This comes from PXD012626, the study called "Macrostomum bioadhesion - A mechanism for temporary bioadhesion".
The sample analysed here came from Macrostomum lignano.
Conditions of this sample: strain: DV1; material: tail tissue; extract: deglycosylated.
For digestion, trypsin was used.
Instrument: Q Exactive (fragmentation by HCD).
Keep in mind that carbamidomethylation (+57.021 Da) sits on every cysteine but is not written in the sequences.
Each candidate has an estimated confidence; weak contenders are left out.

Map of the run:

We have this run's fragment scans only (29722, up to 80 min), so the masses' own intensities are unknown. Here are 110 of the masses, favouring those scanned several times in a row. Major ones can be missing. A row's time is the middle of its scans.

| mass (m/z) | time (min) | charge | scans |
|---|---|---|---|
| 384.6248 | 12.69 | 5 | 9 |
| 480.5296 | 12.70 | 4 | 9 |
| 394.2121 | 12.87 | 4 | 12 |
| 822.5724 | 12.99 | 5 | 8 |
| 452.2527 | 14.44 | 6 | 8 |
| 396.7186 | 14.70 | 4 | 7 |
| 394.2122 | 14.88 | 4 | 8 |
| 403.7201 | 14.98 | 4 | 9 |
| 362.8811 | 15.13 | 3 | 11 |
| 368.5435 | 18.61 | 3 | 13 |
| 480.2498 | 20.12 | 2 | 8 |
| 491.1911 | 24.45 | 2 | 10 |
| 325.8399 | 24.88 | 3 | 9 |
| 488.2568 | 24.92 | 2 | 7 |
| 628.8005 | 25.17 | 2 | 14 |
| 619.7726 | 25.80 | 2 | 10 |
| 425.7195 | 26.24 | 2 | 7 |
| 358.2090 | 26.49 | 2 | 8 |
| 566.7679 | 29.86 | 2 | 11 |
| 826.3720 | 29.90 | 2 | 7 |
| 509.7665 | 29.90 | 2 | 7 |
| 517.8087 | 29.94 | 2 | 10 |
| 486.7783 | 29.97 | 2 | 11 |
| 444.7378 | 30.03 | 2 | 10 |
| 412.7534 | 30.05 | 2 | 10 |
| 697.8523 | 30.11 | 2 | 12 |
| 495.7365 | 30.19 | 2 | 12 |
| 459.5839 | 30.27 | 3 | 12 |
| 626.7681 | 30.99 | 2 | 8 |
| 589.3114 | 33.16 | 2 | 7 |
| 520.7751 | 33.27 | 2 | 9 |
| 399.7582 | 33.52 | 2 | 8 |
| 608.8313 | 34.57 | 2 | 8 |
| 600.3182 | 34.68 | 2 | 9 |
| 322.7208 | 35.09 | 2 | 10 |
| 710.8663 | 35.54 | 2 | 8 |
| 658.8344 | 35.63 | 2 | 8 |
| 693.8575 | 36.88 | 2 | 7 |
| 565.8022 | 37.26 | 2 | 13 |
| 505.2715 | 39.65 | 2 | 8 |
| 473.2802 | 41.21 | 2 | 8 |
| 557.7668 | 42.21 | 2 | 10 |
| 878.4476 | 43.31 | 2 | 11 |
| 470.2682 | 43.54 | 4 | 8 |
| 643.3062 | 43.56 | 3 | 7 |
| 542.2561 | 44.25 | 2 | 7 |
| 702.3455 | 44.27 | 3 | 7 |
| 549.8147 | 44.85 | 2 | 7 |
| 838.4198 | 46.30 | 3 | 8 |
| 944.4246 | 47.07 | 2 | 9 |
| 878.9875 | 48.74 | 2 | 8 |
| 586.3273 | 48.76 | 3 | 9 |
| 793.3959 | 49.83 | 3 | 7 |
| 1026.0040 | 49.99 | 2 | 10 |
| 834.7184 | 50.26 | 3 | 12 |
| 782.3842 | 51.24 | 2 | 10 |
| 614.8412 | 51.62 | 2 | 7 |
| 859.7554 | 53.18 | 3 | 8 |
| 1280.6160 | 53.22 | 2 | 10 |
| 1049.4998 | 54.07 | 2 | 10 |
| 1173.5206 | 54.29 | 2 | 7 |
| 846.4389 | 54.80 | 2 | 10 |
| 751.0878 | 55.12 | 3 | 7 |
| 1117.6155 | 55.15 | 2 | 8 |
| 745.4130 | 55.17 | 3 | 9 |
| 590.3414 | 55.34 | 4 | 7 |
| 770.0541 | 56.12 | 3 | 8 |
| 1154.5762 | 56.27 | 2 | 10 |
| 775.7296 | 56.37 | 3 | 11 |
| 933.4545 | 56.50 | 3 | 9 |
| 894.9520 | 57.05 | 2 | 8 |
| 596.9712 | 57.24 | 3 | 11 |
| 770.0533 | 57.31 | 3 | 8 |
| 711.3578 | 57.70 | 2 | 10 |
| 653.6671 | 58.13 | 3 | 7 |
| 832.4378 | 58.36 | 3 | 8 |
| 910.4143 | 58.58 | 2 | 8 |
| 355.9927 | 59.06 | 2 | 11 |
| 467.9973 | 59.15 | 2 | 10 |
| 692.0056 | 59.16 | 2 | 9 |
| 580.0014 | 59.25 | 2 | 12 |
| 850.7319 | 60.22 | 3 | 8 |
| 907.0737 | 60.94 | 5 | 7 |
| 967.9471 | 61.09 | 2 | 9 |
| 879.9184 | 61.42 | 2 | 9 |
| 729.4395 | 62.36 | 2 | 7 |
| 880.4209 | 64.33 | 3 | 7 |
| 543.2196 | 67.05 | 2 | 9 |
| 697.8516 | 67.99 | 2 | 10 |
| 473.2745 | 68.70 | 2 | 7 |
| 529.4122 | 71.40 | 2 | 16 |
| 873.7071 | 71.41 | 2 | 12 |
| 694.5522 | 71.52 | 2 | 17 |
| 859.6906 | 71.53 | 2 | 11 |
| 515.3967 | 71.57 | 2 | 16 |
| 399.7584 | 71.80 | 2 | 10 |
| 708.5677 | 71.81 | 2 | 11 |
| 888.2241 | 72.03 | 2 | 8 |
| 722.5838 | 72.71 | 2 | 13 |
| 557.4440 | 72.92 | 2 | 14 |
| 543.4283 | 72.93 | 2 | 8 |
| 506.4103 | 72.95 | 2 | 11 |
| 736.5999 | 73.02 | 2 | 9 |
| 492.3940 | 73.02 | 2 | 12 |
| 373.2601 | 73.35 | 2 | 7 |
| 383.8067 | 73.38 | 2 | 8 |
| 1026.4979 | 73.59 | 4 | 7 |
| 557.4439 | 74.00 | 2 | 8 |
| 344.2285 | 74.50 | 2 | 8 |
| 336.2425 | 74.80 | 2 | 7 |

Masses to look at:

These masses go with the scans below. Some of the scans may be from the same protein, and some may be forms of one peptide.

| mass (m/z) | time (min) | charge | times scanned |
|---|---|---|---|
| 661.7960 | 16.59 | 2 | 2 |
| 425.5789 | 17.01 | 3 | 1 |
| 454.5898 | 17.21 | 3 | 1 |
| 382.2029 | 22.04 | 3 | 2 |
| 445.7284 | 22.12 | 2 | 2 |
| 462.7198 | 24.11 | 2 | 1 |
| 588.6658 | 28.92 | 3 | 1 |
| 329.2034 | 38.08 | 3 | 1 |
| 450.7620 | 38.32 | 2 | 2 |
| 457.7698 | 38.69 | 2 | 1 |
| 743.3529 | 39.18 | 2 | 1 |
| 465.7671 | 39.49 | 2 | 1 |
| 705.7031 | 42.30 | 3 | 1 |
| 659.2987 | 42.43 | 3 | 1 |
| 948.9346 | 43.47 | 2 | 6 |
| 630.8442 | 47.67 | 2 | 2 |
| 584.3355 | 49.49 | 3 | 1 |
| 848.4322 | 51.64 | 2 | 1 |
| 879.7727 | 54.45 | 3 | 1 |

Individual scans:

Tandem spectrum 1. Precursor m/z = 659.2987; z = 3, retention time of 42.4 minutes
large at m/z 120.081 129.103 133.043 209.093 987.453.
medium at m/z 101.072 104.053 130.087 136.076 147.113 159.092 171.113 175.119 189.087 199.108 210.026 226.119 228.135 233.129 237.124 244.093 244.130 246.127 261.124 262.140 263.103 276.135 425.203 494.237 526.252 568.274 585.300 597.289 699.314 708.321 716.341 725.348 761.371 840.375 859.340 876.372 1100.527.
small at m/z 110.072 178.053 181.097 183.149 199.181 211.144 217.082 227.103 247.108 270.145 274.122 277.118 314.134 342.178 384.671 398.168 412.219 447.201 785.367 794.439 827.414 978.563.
Plausible peptides:
- DKLNNMCLFDQATYDK | 0.90
Explained peaks: 101.072 Imm-Q; 104.053 Imm-M; 120.081 Imm-F; 129.103 y1-H2O; 130.087 y1-NH3; 133.043 Imm-C(cam); 136.076 Imm-Y; 147.113 y1; 226.119 b2-H2O; 227.103 b2-NH3; 228.135 internal LN; 244.093 internal DQ; 244.130 b2; 246.127 internal CL-CO; 262.140 y2; 263.103 internal FD; 274.122 internal CL; 342.178 internal LNN; 425.203 y3; 526.252 y4; 568.274 b5-NH3; 585.300 b5; 597.289 y5; 699.314 b6-NH3; 708.321 y6-NH3; 716.341 b6; 725.348 y6; 840.375 y7; 859.340 b7-NH3; 876.372 b7; 1100.527 y9

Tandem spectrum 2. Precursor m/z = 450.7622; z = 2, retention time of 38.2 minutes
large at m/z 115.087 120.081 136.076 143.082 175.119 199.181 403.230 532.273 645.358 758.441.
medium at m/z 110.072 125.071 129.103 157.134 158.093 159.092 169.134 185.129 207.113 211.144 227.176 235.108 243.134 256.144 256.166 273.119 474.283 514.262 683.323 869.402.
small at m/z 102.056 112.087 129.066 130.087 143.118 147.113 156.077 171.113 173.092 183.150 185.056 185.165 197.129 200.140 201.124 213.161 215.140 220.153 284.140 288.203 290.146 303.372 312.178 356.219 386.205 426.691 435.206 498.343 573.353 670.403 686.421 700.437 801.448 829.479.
Plausible peptides:
- AALLELDR | 0.99
Explained peaks: 102.056 Imm-E; 112.087 Imm-R-NH3; 115.087 a2; 125.071 b2-H2O; 143.082 b2; 157.134 internal AL-CO; 158.093 y1-NH3; 175.119 y1; 185.129 internal AL; 199.181 internal LL-CO; 215.140 internal LE-CO; 227.176 internal LL; 243.134 internal LE; 256.166 b3; 273.119 y2-NH3; 290.146 y2; 356.219 internal LLE; 386.205 y3-NH3; 403.230 y3; 514.262 y4-H2O; 532.273 y4; 645.358 y5; 758.441 y6; 829.479 y7

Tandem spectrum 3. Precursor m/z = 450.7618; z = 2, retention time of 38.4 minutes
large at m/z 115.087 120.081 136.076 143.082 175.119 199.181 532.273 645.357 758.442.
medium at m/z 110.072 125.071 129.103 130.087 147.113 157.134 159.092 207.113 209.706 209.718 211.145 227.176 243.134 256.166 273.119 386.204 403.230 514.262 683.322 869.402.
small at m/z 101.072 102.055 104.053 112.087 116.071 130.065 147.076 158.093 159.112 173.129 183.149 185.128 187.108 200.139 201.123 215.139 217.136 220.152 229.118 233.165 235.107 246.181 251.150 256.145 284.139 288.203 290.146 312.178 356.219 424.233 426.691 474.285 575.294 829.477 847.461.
Same precursor as scan 2 and at about the same time. Shared peaks include scan 2's b3, y1, y2, y3, y4, y5, y6 and y7.
Plausible peptides:
- AALLELDR | 0.99
Explained peaks: 102.055 Imm-E; 112.087 Imm-R-NH3; 115.087 a2; 125.071 b2-H2O; 143.082 b2; 157.134 internal AL-CO; 158.093 y1-NH3; 175.119 y1; 185.128 internal AL; 199.181 internal LL-CO; 201.123 internal LD-CO; 215.139 internal LE-CO; 227.176 internal LL; 229.118 internal LD; 243.134 internal LE; 256.166 b3; 273.119 y2-NH3; 290.146 y2; 356.219 internal LLE; 386.204 y3-NH3; 403.230 y3; 514.262 y4-H2O; 532.273 y4; 645.357 y5; 758.442 y6; 829.477 y7

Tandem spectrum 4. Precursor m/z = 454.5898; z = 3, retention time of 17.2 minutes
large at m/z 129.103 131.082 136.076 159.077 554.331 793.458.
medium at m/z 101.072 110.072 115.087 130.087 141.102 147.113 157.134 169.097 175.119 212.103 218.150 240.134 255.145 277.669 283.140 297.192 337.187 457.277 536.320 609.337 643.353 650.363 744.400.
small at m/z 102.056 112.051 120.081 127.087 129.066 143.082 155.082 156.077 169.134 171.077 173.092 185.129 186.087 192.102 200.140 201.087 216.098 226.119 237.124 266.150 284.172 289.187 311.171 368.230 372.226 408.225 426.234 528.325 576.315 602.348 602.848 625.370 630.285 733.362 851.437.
Plausible peptides:
- SAGGPAKPAAPPAAAK | 0.99
Explained peaks: 129.103 y1-H2O; 130.087 y1-NH3; 131.082 a2; 147.113 y1; 159.077 b2; 186.087 internal AGG; 200.140 y2-H2O; 212.103 internal GGP; 216.098 b3; 218.150 y2; 226.119 internal GPA; 240.134 internal PAA; 266.150 internal APP; 277.669 y6++; 283.140 internal AGGP; 289.187 y3; 297.192 internal PAK; 311.171 internal PAAA; 337.187 internal PAAP; 368.230 internal AKPA; 408.225 internal PPAAA; 457.277 y5; 536.320 internal PAKPAA; 554.331 y6; 602.348 y14++; 602.848 y14++ isotope; 625.370 y7; 793.458 y9

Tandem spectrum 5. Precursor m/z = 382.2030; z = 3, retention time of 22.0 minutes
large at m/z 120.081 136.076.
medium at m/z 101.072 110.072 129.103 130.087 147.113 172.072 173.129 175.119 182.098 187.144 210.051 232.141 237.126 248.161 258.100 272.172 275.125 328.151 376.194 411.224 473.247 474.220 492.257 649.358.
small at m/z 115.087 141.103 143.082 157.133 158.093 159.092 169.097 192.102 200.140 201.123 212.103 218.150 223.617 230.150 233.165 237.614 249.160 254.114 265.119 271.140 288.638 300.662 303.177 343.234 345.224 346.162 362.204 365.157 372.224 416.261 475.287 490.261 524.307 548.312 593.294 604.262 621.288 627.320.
Plausible peptides:
- HHAQFIYTK | 0.99
Explained peaks: 101.072 Imm-Q; 110.072 Imm-H; 120.081 Imm-F; 129.103 y1-H2O; 130.087 y1-NH3; 136.076 Imm-Y; 147.113 y1; 230.150 y2-H2O; 237.614 b4++; 248.161 y2; 265.119 internal YT; 275.125 b2; 328.151 b3-H2O; 346.162 b3; 376.194 p-H2O+++; 411.224 y3; 474.220 b4; 524.307 y4; 593.294 a5; 604.262 b5-NH3; 621.288 b5

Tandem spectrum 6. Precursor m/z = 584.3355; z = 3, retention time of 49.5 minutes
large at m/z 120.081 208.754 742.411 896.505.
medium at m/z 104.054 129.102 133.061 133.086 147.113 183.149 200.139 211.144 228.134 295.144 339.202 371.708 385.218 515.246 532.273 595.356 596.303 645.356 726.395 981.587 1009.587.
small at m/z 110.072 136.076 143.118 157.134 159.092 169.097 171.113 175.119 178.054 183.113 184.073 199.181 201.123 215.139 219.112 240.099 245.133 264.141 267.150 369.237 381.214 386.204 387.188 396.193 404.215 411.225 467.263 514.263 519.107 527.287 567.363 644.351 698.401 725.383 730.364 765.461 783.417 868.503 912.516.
Plausible peptides:
- LRDPLMLGLPLQQEK | 0.99
Explained peaks: 104.054 Imm-M; 129.102 y1-H2O; 143.118 internal LG-CO; 147.113 y1; 171.113 internal LG; 183.149 internal PL-CO; 211.144 internal PL; 245.133 internal LM; 339.202 internal PLQ; 371.708 y6++; 385.218 b3; 386.204 y3-H2O; 387.188 y3-NH3; 404.215 y3; 467.263 internal PLQQ; 514.263 y4-H2O; 515.246 y4-NH3; 532.273 y4; 567.363 a5; 595.356 b5; 596.303 internal PLQQE; 645.356 y5; 698.401 a6; 725.383 y6-NH3; 726.395 b6; 742.411 y6; 868.503 a8; 896.505 b8; 912.516 y8; 981.587 a9; 1009.587 b9

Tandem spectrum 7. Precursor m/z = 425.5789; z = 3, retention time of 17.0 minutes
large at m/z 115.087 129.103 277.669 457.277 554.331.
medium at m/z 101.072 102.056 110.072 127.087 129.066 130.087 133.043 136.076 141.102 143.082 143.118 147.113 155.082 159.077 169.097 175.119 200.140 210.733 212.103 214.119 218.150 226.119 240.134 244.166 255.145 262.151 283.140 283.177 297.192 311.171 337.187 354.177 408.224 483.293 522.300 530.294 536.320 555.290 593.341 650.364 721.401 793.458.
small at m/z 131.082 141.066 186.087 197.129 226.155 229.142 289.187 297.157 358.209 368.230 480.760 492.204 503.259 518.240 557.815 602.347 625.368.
Against scan 4, the neutral mass is about 87.03 Da lighter. Recurring here: that scan's y2, y3, y5, y6, y6++, y7, y9 and y14++. Moved by the same mass: scan 4's b3 to 129.066 (b2 here).
Plausible peptides:
- AGGPAKPAAPPAAAK | 0.99
Explained peaks: 101.072 a2; 129.066 b2; 129.103 y1-H2O; 130.087 y1-NH3; 147.113 y1; 186.087 b3; 200.140 y2-H2O; 212.103 internal GGP; 214.119 internal AAA; 218.150 y2; 226.119 internal GPA; 229.142 y5++; 240.134 internal PAA; 255.145 a4; 277.669 y6++; 283.140 b4; 289.187 y3; 297.192 internal PAK; 311.171 internal PAAA; 337.187 internal PAAP; 354.177 b5; 368.230 internal AKPA; 408.224 internal PPAAA; 457.277 y5; 536.320 internal PAKPAA; 554.331 y6; 602.347 y14++; 625.368 y7; 650.364 b8; 721.401 b9; 793.458 y9

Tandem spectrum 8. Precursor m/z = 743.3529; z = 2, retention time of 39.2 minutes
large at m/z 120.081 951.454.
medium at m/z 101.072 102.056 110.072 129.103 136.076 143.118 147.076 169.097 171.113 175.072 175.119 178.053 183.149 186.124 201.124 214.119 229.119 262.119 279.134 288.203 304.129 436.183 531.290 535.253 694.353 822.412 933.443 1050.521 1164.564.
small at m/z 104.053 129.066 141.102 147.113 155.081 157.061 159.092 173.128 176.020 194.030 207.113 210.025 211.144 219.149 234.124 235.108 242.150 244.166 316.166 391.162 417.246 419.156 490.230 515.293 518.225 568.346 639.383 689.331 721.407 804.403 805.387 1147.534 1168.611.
Plausible peptides:
- SSFNVEQYNELR | 0.99
Explained peaks: 101.072 Imm-Q; 102.056 Imm-E; 120.081 Imm-F; 136.076 Imm-Y; 147.076 a2; 157.061 b2-H2O; 175.072 b2; 175.119 y1; 186.124 internal NV-CO; 201.124 internal VE-CO; 207.113 internal SF-CO; 214.119 internal NV; 229.119 internal VE; 234.124 internal FN-CO; 235.108 internal SF; 262.119 internal FN; 288.203 y2; 304.129 b3-H2O; 417.246 y3; 419.156 b4-NH3; 436.183 b4; 490.230 internal FNVE; 518.225 b5-NH3; 531.290 y4; 535.253 b5; 694.353 y5; 804.403 y6-H2O; 805.387 y6-NH3; 822.412 y6; 933.443 y7-H2O; 951.454 y7; 1050.521 y8; 1147.534 y9-NH3; 1164.564 y9

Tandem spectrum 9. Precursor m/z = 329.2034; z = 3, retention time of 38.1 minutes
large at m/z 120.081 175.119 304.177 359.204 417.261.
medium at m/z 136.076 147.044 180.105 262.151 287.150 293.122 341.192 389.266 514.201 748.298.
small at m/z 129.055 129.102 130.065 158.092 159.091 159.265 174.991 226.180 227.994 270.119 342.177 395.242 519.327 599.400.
Plausible peptides:
- FRIPLPSR | 0.99
Explained peaks: 120.081 Imm-F; 158.092 y1-NH3; 175.119 y1; 180.105 y3++; 262.151 y2; 287.150 b2-NH3; 304.177 b2; 341.192 y3-H2O; 342.177 y3-NH3; 359.204 y3; 389.266 a3; 417.261 b3

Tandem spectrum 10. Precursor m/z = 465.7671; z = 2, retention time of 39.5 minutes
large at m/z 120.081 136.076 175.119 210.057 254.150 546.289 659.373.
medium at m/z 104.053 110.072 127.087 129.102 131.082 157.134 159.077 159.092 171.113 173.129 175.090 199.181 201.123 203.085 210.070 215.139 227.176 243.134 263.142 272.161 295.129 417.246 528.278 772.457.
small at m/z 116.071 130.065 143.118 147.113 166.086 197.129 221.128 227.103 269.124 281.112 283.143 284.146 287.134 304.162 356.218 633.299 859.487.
Plausible peptides:
- ASLLELER | 0.99
Explained peaks: 131.082 a2; 159.077 b2; 173.129 internal SL-CO; 175.119 y1; 199.181 internal LL-CO; 201.123 internal SL; 215.139 internal LE-CO; 227.176 internal LL; 243.134 internal LE; 254.150 b3-H2O; 272.161 b3; 287.134 y2-NH3; 304.162 y2; 356.218 internal LLE; 417.246 y3; 528.278 y4-H2O; 546.289 y4; 659.373 y5; 772.457 y6; 859.487 y7

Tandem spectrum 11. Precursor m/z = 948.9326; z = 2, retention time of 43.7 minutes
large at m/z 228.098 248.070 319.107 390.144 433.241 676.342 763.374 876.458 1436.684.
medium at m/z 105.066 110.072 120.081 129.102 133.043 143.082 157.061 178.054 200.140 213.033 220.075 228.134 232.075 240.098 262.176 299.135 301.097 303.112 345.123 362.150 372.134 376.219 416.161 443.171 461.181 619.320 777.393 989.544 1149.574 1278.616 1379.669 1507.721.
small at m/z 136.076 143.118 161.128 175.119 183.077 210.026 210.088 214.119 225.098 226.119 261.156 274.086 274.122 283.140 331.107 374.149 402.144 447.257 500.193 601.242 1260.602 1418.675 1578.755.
Plausible peptides: not identified

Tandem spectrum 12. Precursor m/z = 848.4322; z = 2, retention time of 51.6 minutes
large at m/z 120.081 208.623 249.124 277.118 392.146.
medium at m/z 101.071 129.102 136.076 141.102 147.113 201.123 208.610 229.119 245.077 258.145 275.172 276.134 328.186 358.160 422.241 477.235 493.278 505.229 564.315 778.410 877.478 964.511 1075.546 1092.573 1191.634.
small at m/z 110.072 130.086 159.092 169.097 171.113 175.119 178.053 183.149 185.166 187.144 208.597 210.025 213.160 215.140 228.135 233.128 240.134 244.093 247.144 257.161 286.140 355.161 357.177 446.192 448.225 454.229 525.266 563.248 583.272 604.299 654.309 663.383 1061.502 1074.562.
Plausible peptides:
- FEDLVQSVDVAAFQK | 0.99
Explained peaks: 101.071 Imm-Q; 120.081 Imm-F; 129.102 y1-H2O; 130.086 y1-NH3; 147.113 y1; 171.113 internal VA; 185.166 internal LV-CO; 201.123 internal DL-CO; 213.160 internal LV; 228.135 internal VQ; 229.119 internal DL; 245.077 internal ED; 249.124 a2; 257.161 y2-H2O; 258.145 y2-NH3; 275.172 y2; 276.134 internal FQ; 277.118 b2; 286.140 internal DVA; 328.186 internal DLV; 357.177 internal DVAA; 358.160 internal EDL; 392.146 b3; 422.241 y3; 477.235 a4; 493.278 y4; 505.229 b4; 564.315 y5; 604.299 b5; 663.383 y6; 778.410 y7; 877.478 y8; 964.511 y9; 1074.562 y10-H2O; 1075.546 y10-NH3; 1092.573 y10; 1191.634 y11

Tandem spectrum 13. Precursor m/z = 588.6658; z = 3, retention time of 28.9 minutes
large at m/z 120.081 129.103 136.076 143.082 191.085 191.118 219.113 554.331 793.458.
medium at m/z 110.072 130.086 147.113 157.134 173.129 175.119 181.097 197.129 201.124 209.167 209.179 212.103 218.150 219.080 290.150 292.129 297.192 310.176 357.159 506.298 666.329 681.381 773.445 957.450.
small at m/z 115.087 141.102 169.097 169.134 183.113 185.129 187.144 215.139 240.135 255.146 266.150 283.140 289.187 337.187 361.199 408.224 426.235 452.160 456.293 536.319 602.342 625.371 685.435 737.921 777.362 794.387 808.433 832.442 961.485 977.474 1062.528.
Against scan 4, the neutral mass is about 402.23 Da heavier. Shared peaks include scan 4's y1, y2, y3, y6, y7, y9 and y14++.
Plausible peptides:
- FAALSAGGPAKPAAPPAAAK | 0.99
Explained peaks: 115.087 internal AA-CO; 120.081 Imm-F; 129.103 y1-H2O; 130.086 y1-NH3; 141.102 internal PA-CO; 143.082 internal AA; 147.113 y1; 157.134 internal AL-CO; 169.097 internal PA; 185.129 internal AL; 191.118 a2; 201.124 y2-NH3; 212.103 internal GGP; 218.150 y2; 219.113 b2; 240.135 internal PAA; 266.150 internal APP; 283.140 internal AGGP; 289.187 y3; 290.150 b3; 297.192 internal PAK; 337.187 internal PAAP; 408.224 internal PPAAA; 536.319 internal PAKPAA; 554.331 y6; 602.342 y14++; 625.371 y7; 681.381 y16++; 737.921 y17++; 773.445 y18++; 793.458 y9

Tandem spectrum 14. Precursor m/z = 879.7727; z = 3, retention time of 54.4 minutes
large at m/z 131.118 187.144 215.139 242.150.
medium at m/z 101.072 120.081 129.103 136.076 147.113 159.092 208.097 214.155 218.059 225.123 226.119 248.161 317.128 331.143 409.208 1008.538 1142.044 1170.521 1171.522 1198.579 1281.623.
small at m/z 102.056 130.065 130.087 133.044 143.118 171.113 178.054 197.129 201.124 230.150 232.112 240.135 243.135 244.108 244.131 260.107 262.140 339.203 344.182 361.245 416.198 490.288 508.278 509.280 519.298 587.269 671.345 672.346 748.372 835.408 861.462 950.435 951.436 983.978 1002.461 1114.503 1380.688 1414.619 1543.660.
Plausible peptides:
- LQIGCVVEDDKVGTDFLEEEITK | 0.99
Explained peaks: 101.072 Imm-Q; 102.056 Imm-E; 120.081 Imm-F; 129.103 y1-H2O; 130.087 y1-NH3; 133.044 Imm-C(cam); 147.113 y1; 214.155 a2; 225.123 b2-NH3; 230.150 y2-H2O; 242.150 b2; 248.161 y2; 317.128 internal GCV; 331.143 internal IGC; 344.182 internal EIT; 361.245 y3; 416.198 internal GCVV; 490.288 y4; 748.372 y6; 861.462 y7; 983.978 y17++; 1142.044 y20++; 1198.579 y21++; 1281.623 y11; 1380.688 y12

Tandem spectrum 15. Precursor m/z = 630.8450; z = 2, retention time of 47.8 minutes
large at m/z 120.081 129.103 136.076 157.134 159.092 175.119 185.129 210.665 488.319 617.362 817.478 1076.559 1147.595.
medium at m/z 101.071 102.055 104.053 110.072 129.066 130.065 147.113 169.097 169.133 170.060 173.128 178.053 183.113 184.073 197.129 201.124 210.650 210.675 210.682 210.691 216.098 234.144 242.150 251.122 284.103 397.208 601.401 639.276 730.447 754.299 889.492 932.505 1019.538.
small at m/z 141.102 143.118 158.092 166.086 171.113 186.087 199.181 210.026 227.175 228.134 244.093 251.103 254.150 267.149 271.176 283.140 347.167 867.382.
Plausible peptides:
- IAGSDSIESLLR | 0.99
Explained peaks: 102.055 Imm-E; 157.134 a2; 158.092 y1-NH3; 175.119 y1; 185.129 b2; 216.098 internal AGS; 242.150 b3; 271.176 y2-NH3; 488.319 y4; 617.362 y5; 730.447 y6; 817.478 y7; 932.505 y8; 1019.538 y9; 1076.559 y10; 1147.595 y11

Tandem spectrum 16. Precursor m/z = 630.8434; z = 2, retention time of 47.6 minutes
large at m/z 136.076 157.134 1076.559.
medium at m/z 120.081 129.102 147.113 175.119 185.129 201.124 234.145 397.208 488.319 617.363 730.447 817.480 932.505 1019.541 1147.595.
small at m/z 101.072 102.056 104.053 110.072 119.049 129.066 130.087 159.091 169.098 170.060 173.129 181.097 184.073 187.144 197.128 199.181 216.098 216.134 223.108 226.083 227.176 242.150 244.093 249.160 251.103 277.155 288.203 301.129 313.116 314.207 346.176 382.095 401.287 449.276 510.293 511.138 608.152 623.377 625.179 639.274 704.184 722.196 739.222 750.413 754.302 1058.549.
The same precursor as scan 15 and at about the same time. Recurring here: that scan's y4, y5, y6, y7, y8, y9, y10 and y11.
Plausible peptides:
- IAGSDSIESLLR | 0.99
Explained peaks: 101.072 internal AG-CO; 102.056 Imm-E; 129.066 internal AG; 157.134 a2; 173.129 internal SI-CO; 175.119 y1; 185.129 b2; 199.181 internal LL-CO; 201.124 internal SI; 216.098 internal AGS; 227.176 internal LL; 242.150 b3; 288.203 y2; 314.207 internal SLL; 401.287 y3; 488.319 y4; 617.363 y5; 730.447 y6; 817.480 y7; 932.505 y8; 1019.541 y9; 1058.549 y10-H2O; 1076.559 y10; 1147.595 y11

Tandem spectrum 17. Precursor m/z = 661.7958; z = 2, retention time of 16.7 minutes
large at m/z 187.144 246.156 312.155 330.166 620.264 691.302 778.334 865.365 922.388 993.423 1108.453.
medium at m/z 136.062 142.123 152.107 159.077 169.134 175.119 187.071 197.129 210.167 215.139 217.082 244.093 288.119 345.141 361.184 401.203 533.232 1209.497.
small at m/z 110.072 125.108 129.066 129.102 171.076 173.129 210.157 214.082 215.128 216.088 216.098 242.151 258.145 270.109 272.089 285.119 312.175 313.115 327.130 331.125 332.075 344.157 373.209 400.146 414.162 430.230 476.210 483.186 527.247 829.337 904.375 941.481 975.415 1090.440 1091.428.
Plausible peptides:
- LTDAGSSASGDDAR | 0.99
Explained peaks: 129.066 internal AG; 159.077 internal SA; 175.119 y1; 187.071 internal DA; 187.144 a2; 197.129 b2-H2O; 215.139 b2; 216.098 internal AGS; 217.082 internal TD; 244.093 internal DAG; 246.156 y2; 270.109 internal TDA-H2O; 288.119 internal TDA; 312.155 b3-H2O; 330.166 b3; 331.125 internal DAGS; 344.157 y3-NH3; 345.141 internal TDAG; 361.184 y3; 373.209 a4; 401.203 b4; 476.210 y4; 527.247 b6-H2O; 533.232 y5; 620.264 y6; 691.302 y7; 778.334 y8; 865.365 y9; 904.375 y10-H2O; 922.388 y10; 975.415 y11-H2O; 993.423 y11; 1090.440 y12-H2O; 1091.428 y12-NH3; 1108.453 y12; 1209.497 y13

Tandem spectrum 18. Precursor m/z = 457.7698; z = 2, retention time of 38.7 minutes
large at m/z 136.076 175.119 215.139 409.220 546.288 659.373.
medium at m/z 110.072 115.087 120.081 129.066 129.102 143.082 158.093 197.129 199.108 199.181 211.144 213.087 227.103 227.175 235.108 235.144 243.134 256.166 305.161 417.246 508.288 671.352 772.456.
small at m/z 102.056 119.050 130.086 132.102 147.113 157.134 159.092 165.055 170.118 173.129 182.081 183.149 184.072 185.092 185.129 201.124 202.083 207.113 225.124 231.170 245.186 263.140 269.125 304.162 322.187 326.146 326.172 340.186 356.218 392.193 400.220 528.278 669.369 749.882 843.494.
Plausible peptides:
- AALLELER | 0.99
Explained peaks: 102.056 Imm-E; 115.087 a2; 143.082 b2; 158.093 y1-NH3; 175.119 y1; 256.166 b3; 304.162 y2; 356.218 internal LLE; 400.220 y3-NH3; 417.246 y3; 528.278 y4-H2O; 546.288 y4; 659.373 y5; 772.456 y6; 843.494 y7

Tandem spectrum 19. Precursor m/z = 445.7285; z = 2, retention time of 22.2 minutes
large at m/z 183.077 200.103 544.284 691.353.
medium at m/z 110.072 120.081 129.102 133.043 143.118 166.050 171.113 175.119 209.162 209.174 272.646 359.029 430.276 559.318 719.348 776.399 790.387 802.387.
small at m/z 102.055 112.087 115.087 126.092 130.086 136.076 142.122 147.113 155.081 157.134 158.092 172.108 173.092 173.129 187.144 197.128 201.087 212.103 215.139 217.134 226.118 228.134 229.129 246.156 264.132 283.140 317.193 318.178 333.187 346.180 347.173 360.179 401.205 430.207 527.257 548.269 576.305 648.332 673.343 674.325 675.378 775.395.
Plausible peptides:
- AQFPNASR | 0.45
- something else | 0.55
Explained peaks: 112.087 Imm-R-NH3; 120.081 Imm-F; 158.092 y1-NH3; 172.108 a2; 175.119 y1; 183.077 b2-NH3; 200.103 b2; 212.103 internal PN; 264.132 y5-NH3++; 272.646 y5++; 283.140 internal PNA; 333.187 y3; 346.180 y6++; 347.173 b3; 401.205 y7-H2O++; 430.207 y4-NH3; 527.257 y5-NH3; 544.284 y5; 673.343 y6-H2O; 674.325 y6-NH3; 691.353 y6; 802.387 y7-NH3

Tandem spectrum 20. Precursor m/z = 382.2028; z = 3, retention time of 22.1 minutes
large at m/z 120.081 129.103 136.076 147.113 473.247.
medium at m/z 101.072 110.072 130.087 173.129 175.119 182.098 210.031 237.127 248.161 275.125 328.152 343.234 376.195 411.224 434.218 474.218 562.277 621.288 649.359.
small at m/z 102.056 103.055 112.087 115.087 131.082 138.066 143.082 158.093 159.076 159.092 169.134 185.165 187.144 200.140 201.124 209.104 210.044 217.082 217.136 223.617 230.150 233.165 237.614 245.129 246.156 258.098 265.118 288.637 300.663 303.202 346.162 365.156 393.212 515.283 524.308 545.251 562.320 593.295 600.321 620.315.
The same precursor as scan 5 and at about the same time. Recurring here: that scan's b3, b4, b4++, b5, y1, y2, y3 and y4.
Plausible peptides:
- HHAQFIYTK | 0.99
Explained peaks: 101.072 Imm-Q; 110.072 Imm-H; 120.081 Imm-F; 129.103 y1-H2O; 130.087 y1-NH3; 136.076 Imm-Y; 138.066 b2++; 147.113 y1; 209.104 internal HA; 230.150 y2-H2O; 237.614 b4++; 248.161 y2; 265.118 internal YT; 275.125 b2; 328.152 b3-H2O; 346.162 b3; 376.195 p-H2O+++; 393.212 y3-H2O; 411.224 y3; 474.218 b4; 524.308 y4; 593.295 a5; 621.288 b5

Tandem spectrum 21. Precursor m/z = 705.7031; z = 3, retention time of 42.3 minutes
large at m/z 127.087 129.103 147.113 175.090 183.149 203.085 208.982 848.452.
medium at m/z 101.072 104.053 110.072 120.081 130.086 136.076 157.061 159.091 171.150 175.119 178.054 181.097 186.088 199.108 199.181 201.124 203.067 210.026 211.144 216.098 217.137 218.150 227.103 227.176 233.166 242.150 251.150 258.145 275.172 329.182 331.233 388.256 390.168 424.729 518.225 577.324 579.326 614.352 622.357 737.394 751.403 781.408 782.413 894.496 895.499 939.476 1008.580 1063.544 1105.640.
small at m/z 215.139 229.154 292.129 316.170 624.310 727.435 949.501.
Plausible peptides:
- AMISQLHSALNTPEYQLAK | 0.99
Explained peaks: 101.072 Imm-Q; 104.053 Imm-M; 110.072 Imm-H; 129.103 y1-H2O; 130.086 y1-NH3; 136.076 Imm-Y; 147.113 y1; 175.090 a2; 201.124 y2-NH3; 203.085 b2; 218.150 y2; 316.170 b3; 329.182 internal ISQ; 331.233 y3; 390.168 internal PEY; 424.729 y7++; 518.225 internal PEYQ; 622.357 y5; 751.403 y6; 781.408 b7; 848.452 y7; 939.476 b9; 949.501 y8; 1063.544 y9

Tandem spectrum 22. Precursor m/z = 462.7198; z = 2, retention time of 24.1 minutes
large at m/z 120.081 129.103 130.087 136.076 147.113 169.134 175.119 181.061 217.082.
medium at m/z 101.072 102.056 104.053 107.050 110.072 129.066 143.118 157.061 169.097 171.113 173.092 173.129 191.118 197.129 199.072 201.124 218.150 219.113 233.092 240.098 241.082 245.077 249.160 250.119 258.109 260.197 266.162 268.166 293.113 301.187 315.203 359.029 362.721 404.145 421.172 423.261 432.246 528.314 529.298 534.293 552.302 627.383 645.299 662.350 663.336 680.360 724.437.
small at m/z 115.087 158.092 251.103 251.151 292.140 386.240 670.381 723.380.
Plausible peptides:
- DEQEYIK | 0.99
Explained peaks: 101.072 Imm-Q; 102.056 Imm-E; 129.103 y1-H2O; 130.087 y1-NH3; 136.076 Imm-Y; 147.113 y1; 217.082 a2; 245.077 b2; 260.197 y2; 421.172 internal QEY; 423.261 y3; 534.293 y4-H2O; 552.302 y4; 662.350 y5-H2O; 663.336 y5-NH3; 680.360 y5

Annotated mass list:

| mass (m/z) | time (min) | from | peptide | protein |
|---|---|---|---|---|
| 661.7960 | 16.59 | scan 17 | LTDAGSSASGDDAR | Translation elongation factor EF1B beta/delta subunit guanine nucleotide exchange domain-containing protein (A0A267GLP4) |
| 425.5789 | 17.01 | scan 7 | AGGPAKPAAPPAAAK | Translation elongation factor EF1B beta/delta subunit guanine nucleotide exchange domain-containing protein (A0A267GLP4) |
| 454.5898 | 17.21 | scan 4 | SAGGPAKPAAPPAAAK | Translation elongation factor EF1B beta/delta subunit guanine nucleotide exchange domain-containing protein (A0A267GLP4) |
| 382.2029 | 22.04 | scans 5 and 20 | HHAQFIYTK | 40S ribosomal protein S25 (A0A267H5I5) |
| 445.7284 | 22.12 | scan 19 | AQFPNASR (only a guess) | Translation elongation factor EF1B beta/delta subunit guanine nucleotide exchange domain-containing protein (A0A267GLP4), if the peptide is right |
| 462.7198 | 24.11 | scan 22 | DEQEYIK | Translation elongation factor EF1B beta/delta subunit guanine nucleotide exchange domain-containing protein (A0A267GLP4) |
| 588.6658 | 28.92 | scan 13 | FAALSAGGPAKPAAPPAAAK | Translation elongation factor EF1B beta/delta subunit guanine nucleotide exchange domain-containing protein (A0A267GLP4) |
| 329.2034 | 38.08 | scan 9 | FRIPLPSR | Calcium uniporter protein (A0A1I8H5A7) |
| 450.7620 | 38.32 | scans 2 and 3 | AALLELDR | a variant or close relative of 40S ribosomal protein S25 (A0A267H5I5) |
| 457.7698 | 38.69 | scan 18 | AALLELER | 40S ribosomal protein S25 (A0A267H5I5) |
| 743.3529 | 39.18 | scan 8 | SSFNVEQYNELR | Calcium uniporter protein (A0A1I8H5A7) |
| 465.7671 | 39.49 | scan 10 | ASLLELER | a variant or close relative of 40S ribosomal protein S25 (A0A267H5I5) |
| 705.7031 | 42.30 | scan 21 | AMISQLHSALNTPEYQLAK | Calcium uniporter protein (A0A1I8H5A7) |
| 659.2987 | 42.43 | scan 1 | DKLNNMCLFDQATYDK | 40S ribosomal protein S25 (A0A267H5I5) |
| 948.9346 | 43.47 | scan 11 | not assigned | - |
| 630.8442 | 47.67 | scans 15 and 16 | IAGSDSIESLLR | Calcium uniporter protein (A0A1I8H5A7) |
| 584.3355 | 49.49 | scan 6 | LRDPLMLGLPLQQEK | Calcium uniporter protein (A0A1I8H5A7) |
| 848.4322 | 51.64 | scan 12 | FEDLVQSVDVAAFQK | Translation elongation factor EF1B beta/delta subunit guanine nucleotide exchange domain-containing protein (A0A267GLP4) |
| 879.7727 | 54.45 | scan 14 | LQIGCVVEDDKVGTDFLEEEITK | Translation elongation factor EF1B beta/delta subunit guanine nucleotide exchange domain-containing protein (A0A267GLP4) |

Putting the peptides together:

- Scans 1, 2, 3, 5, 10, 18 and 20: 5 peptides of 40S ribosomal protein S25 (BOX15_Mlig020333g2, A0A267H5I5) or of its close relatives.
- Scans 4, 7, 12, 13, 14, 17 and 22: 7 peptides of Translation elongation factor EF1B beta/delta subunit guanine nucleotide exchange domain-containing protein (BOX15_Mlig005313g2, A0A267GLP4). These scans cover residues 36-42, 49-62, 91-110 and 206-243 of its 244 residues. Scan 19 may belong here too.
- Scans 6, 8, 9, 15, 16 and 21: 5 peptides of Calcium uniporter protein (A0A1I8H5A7). These scans cover residues 57-64, 106-117, 152-170, 281-292 and 305-319 of its 328 residues.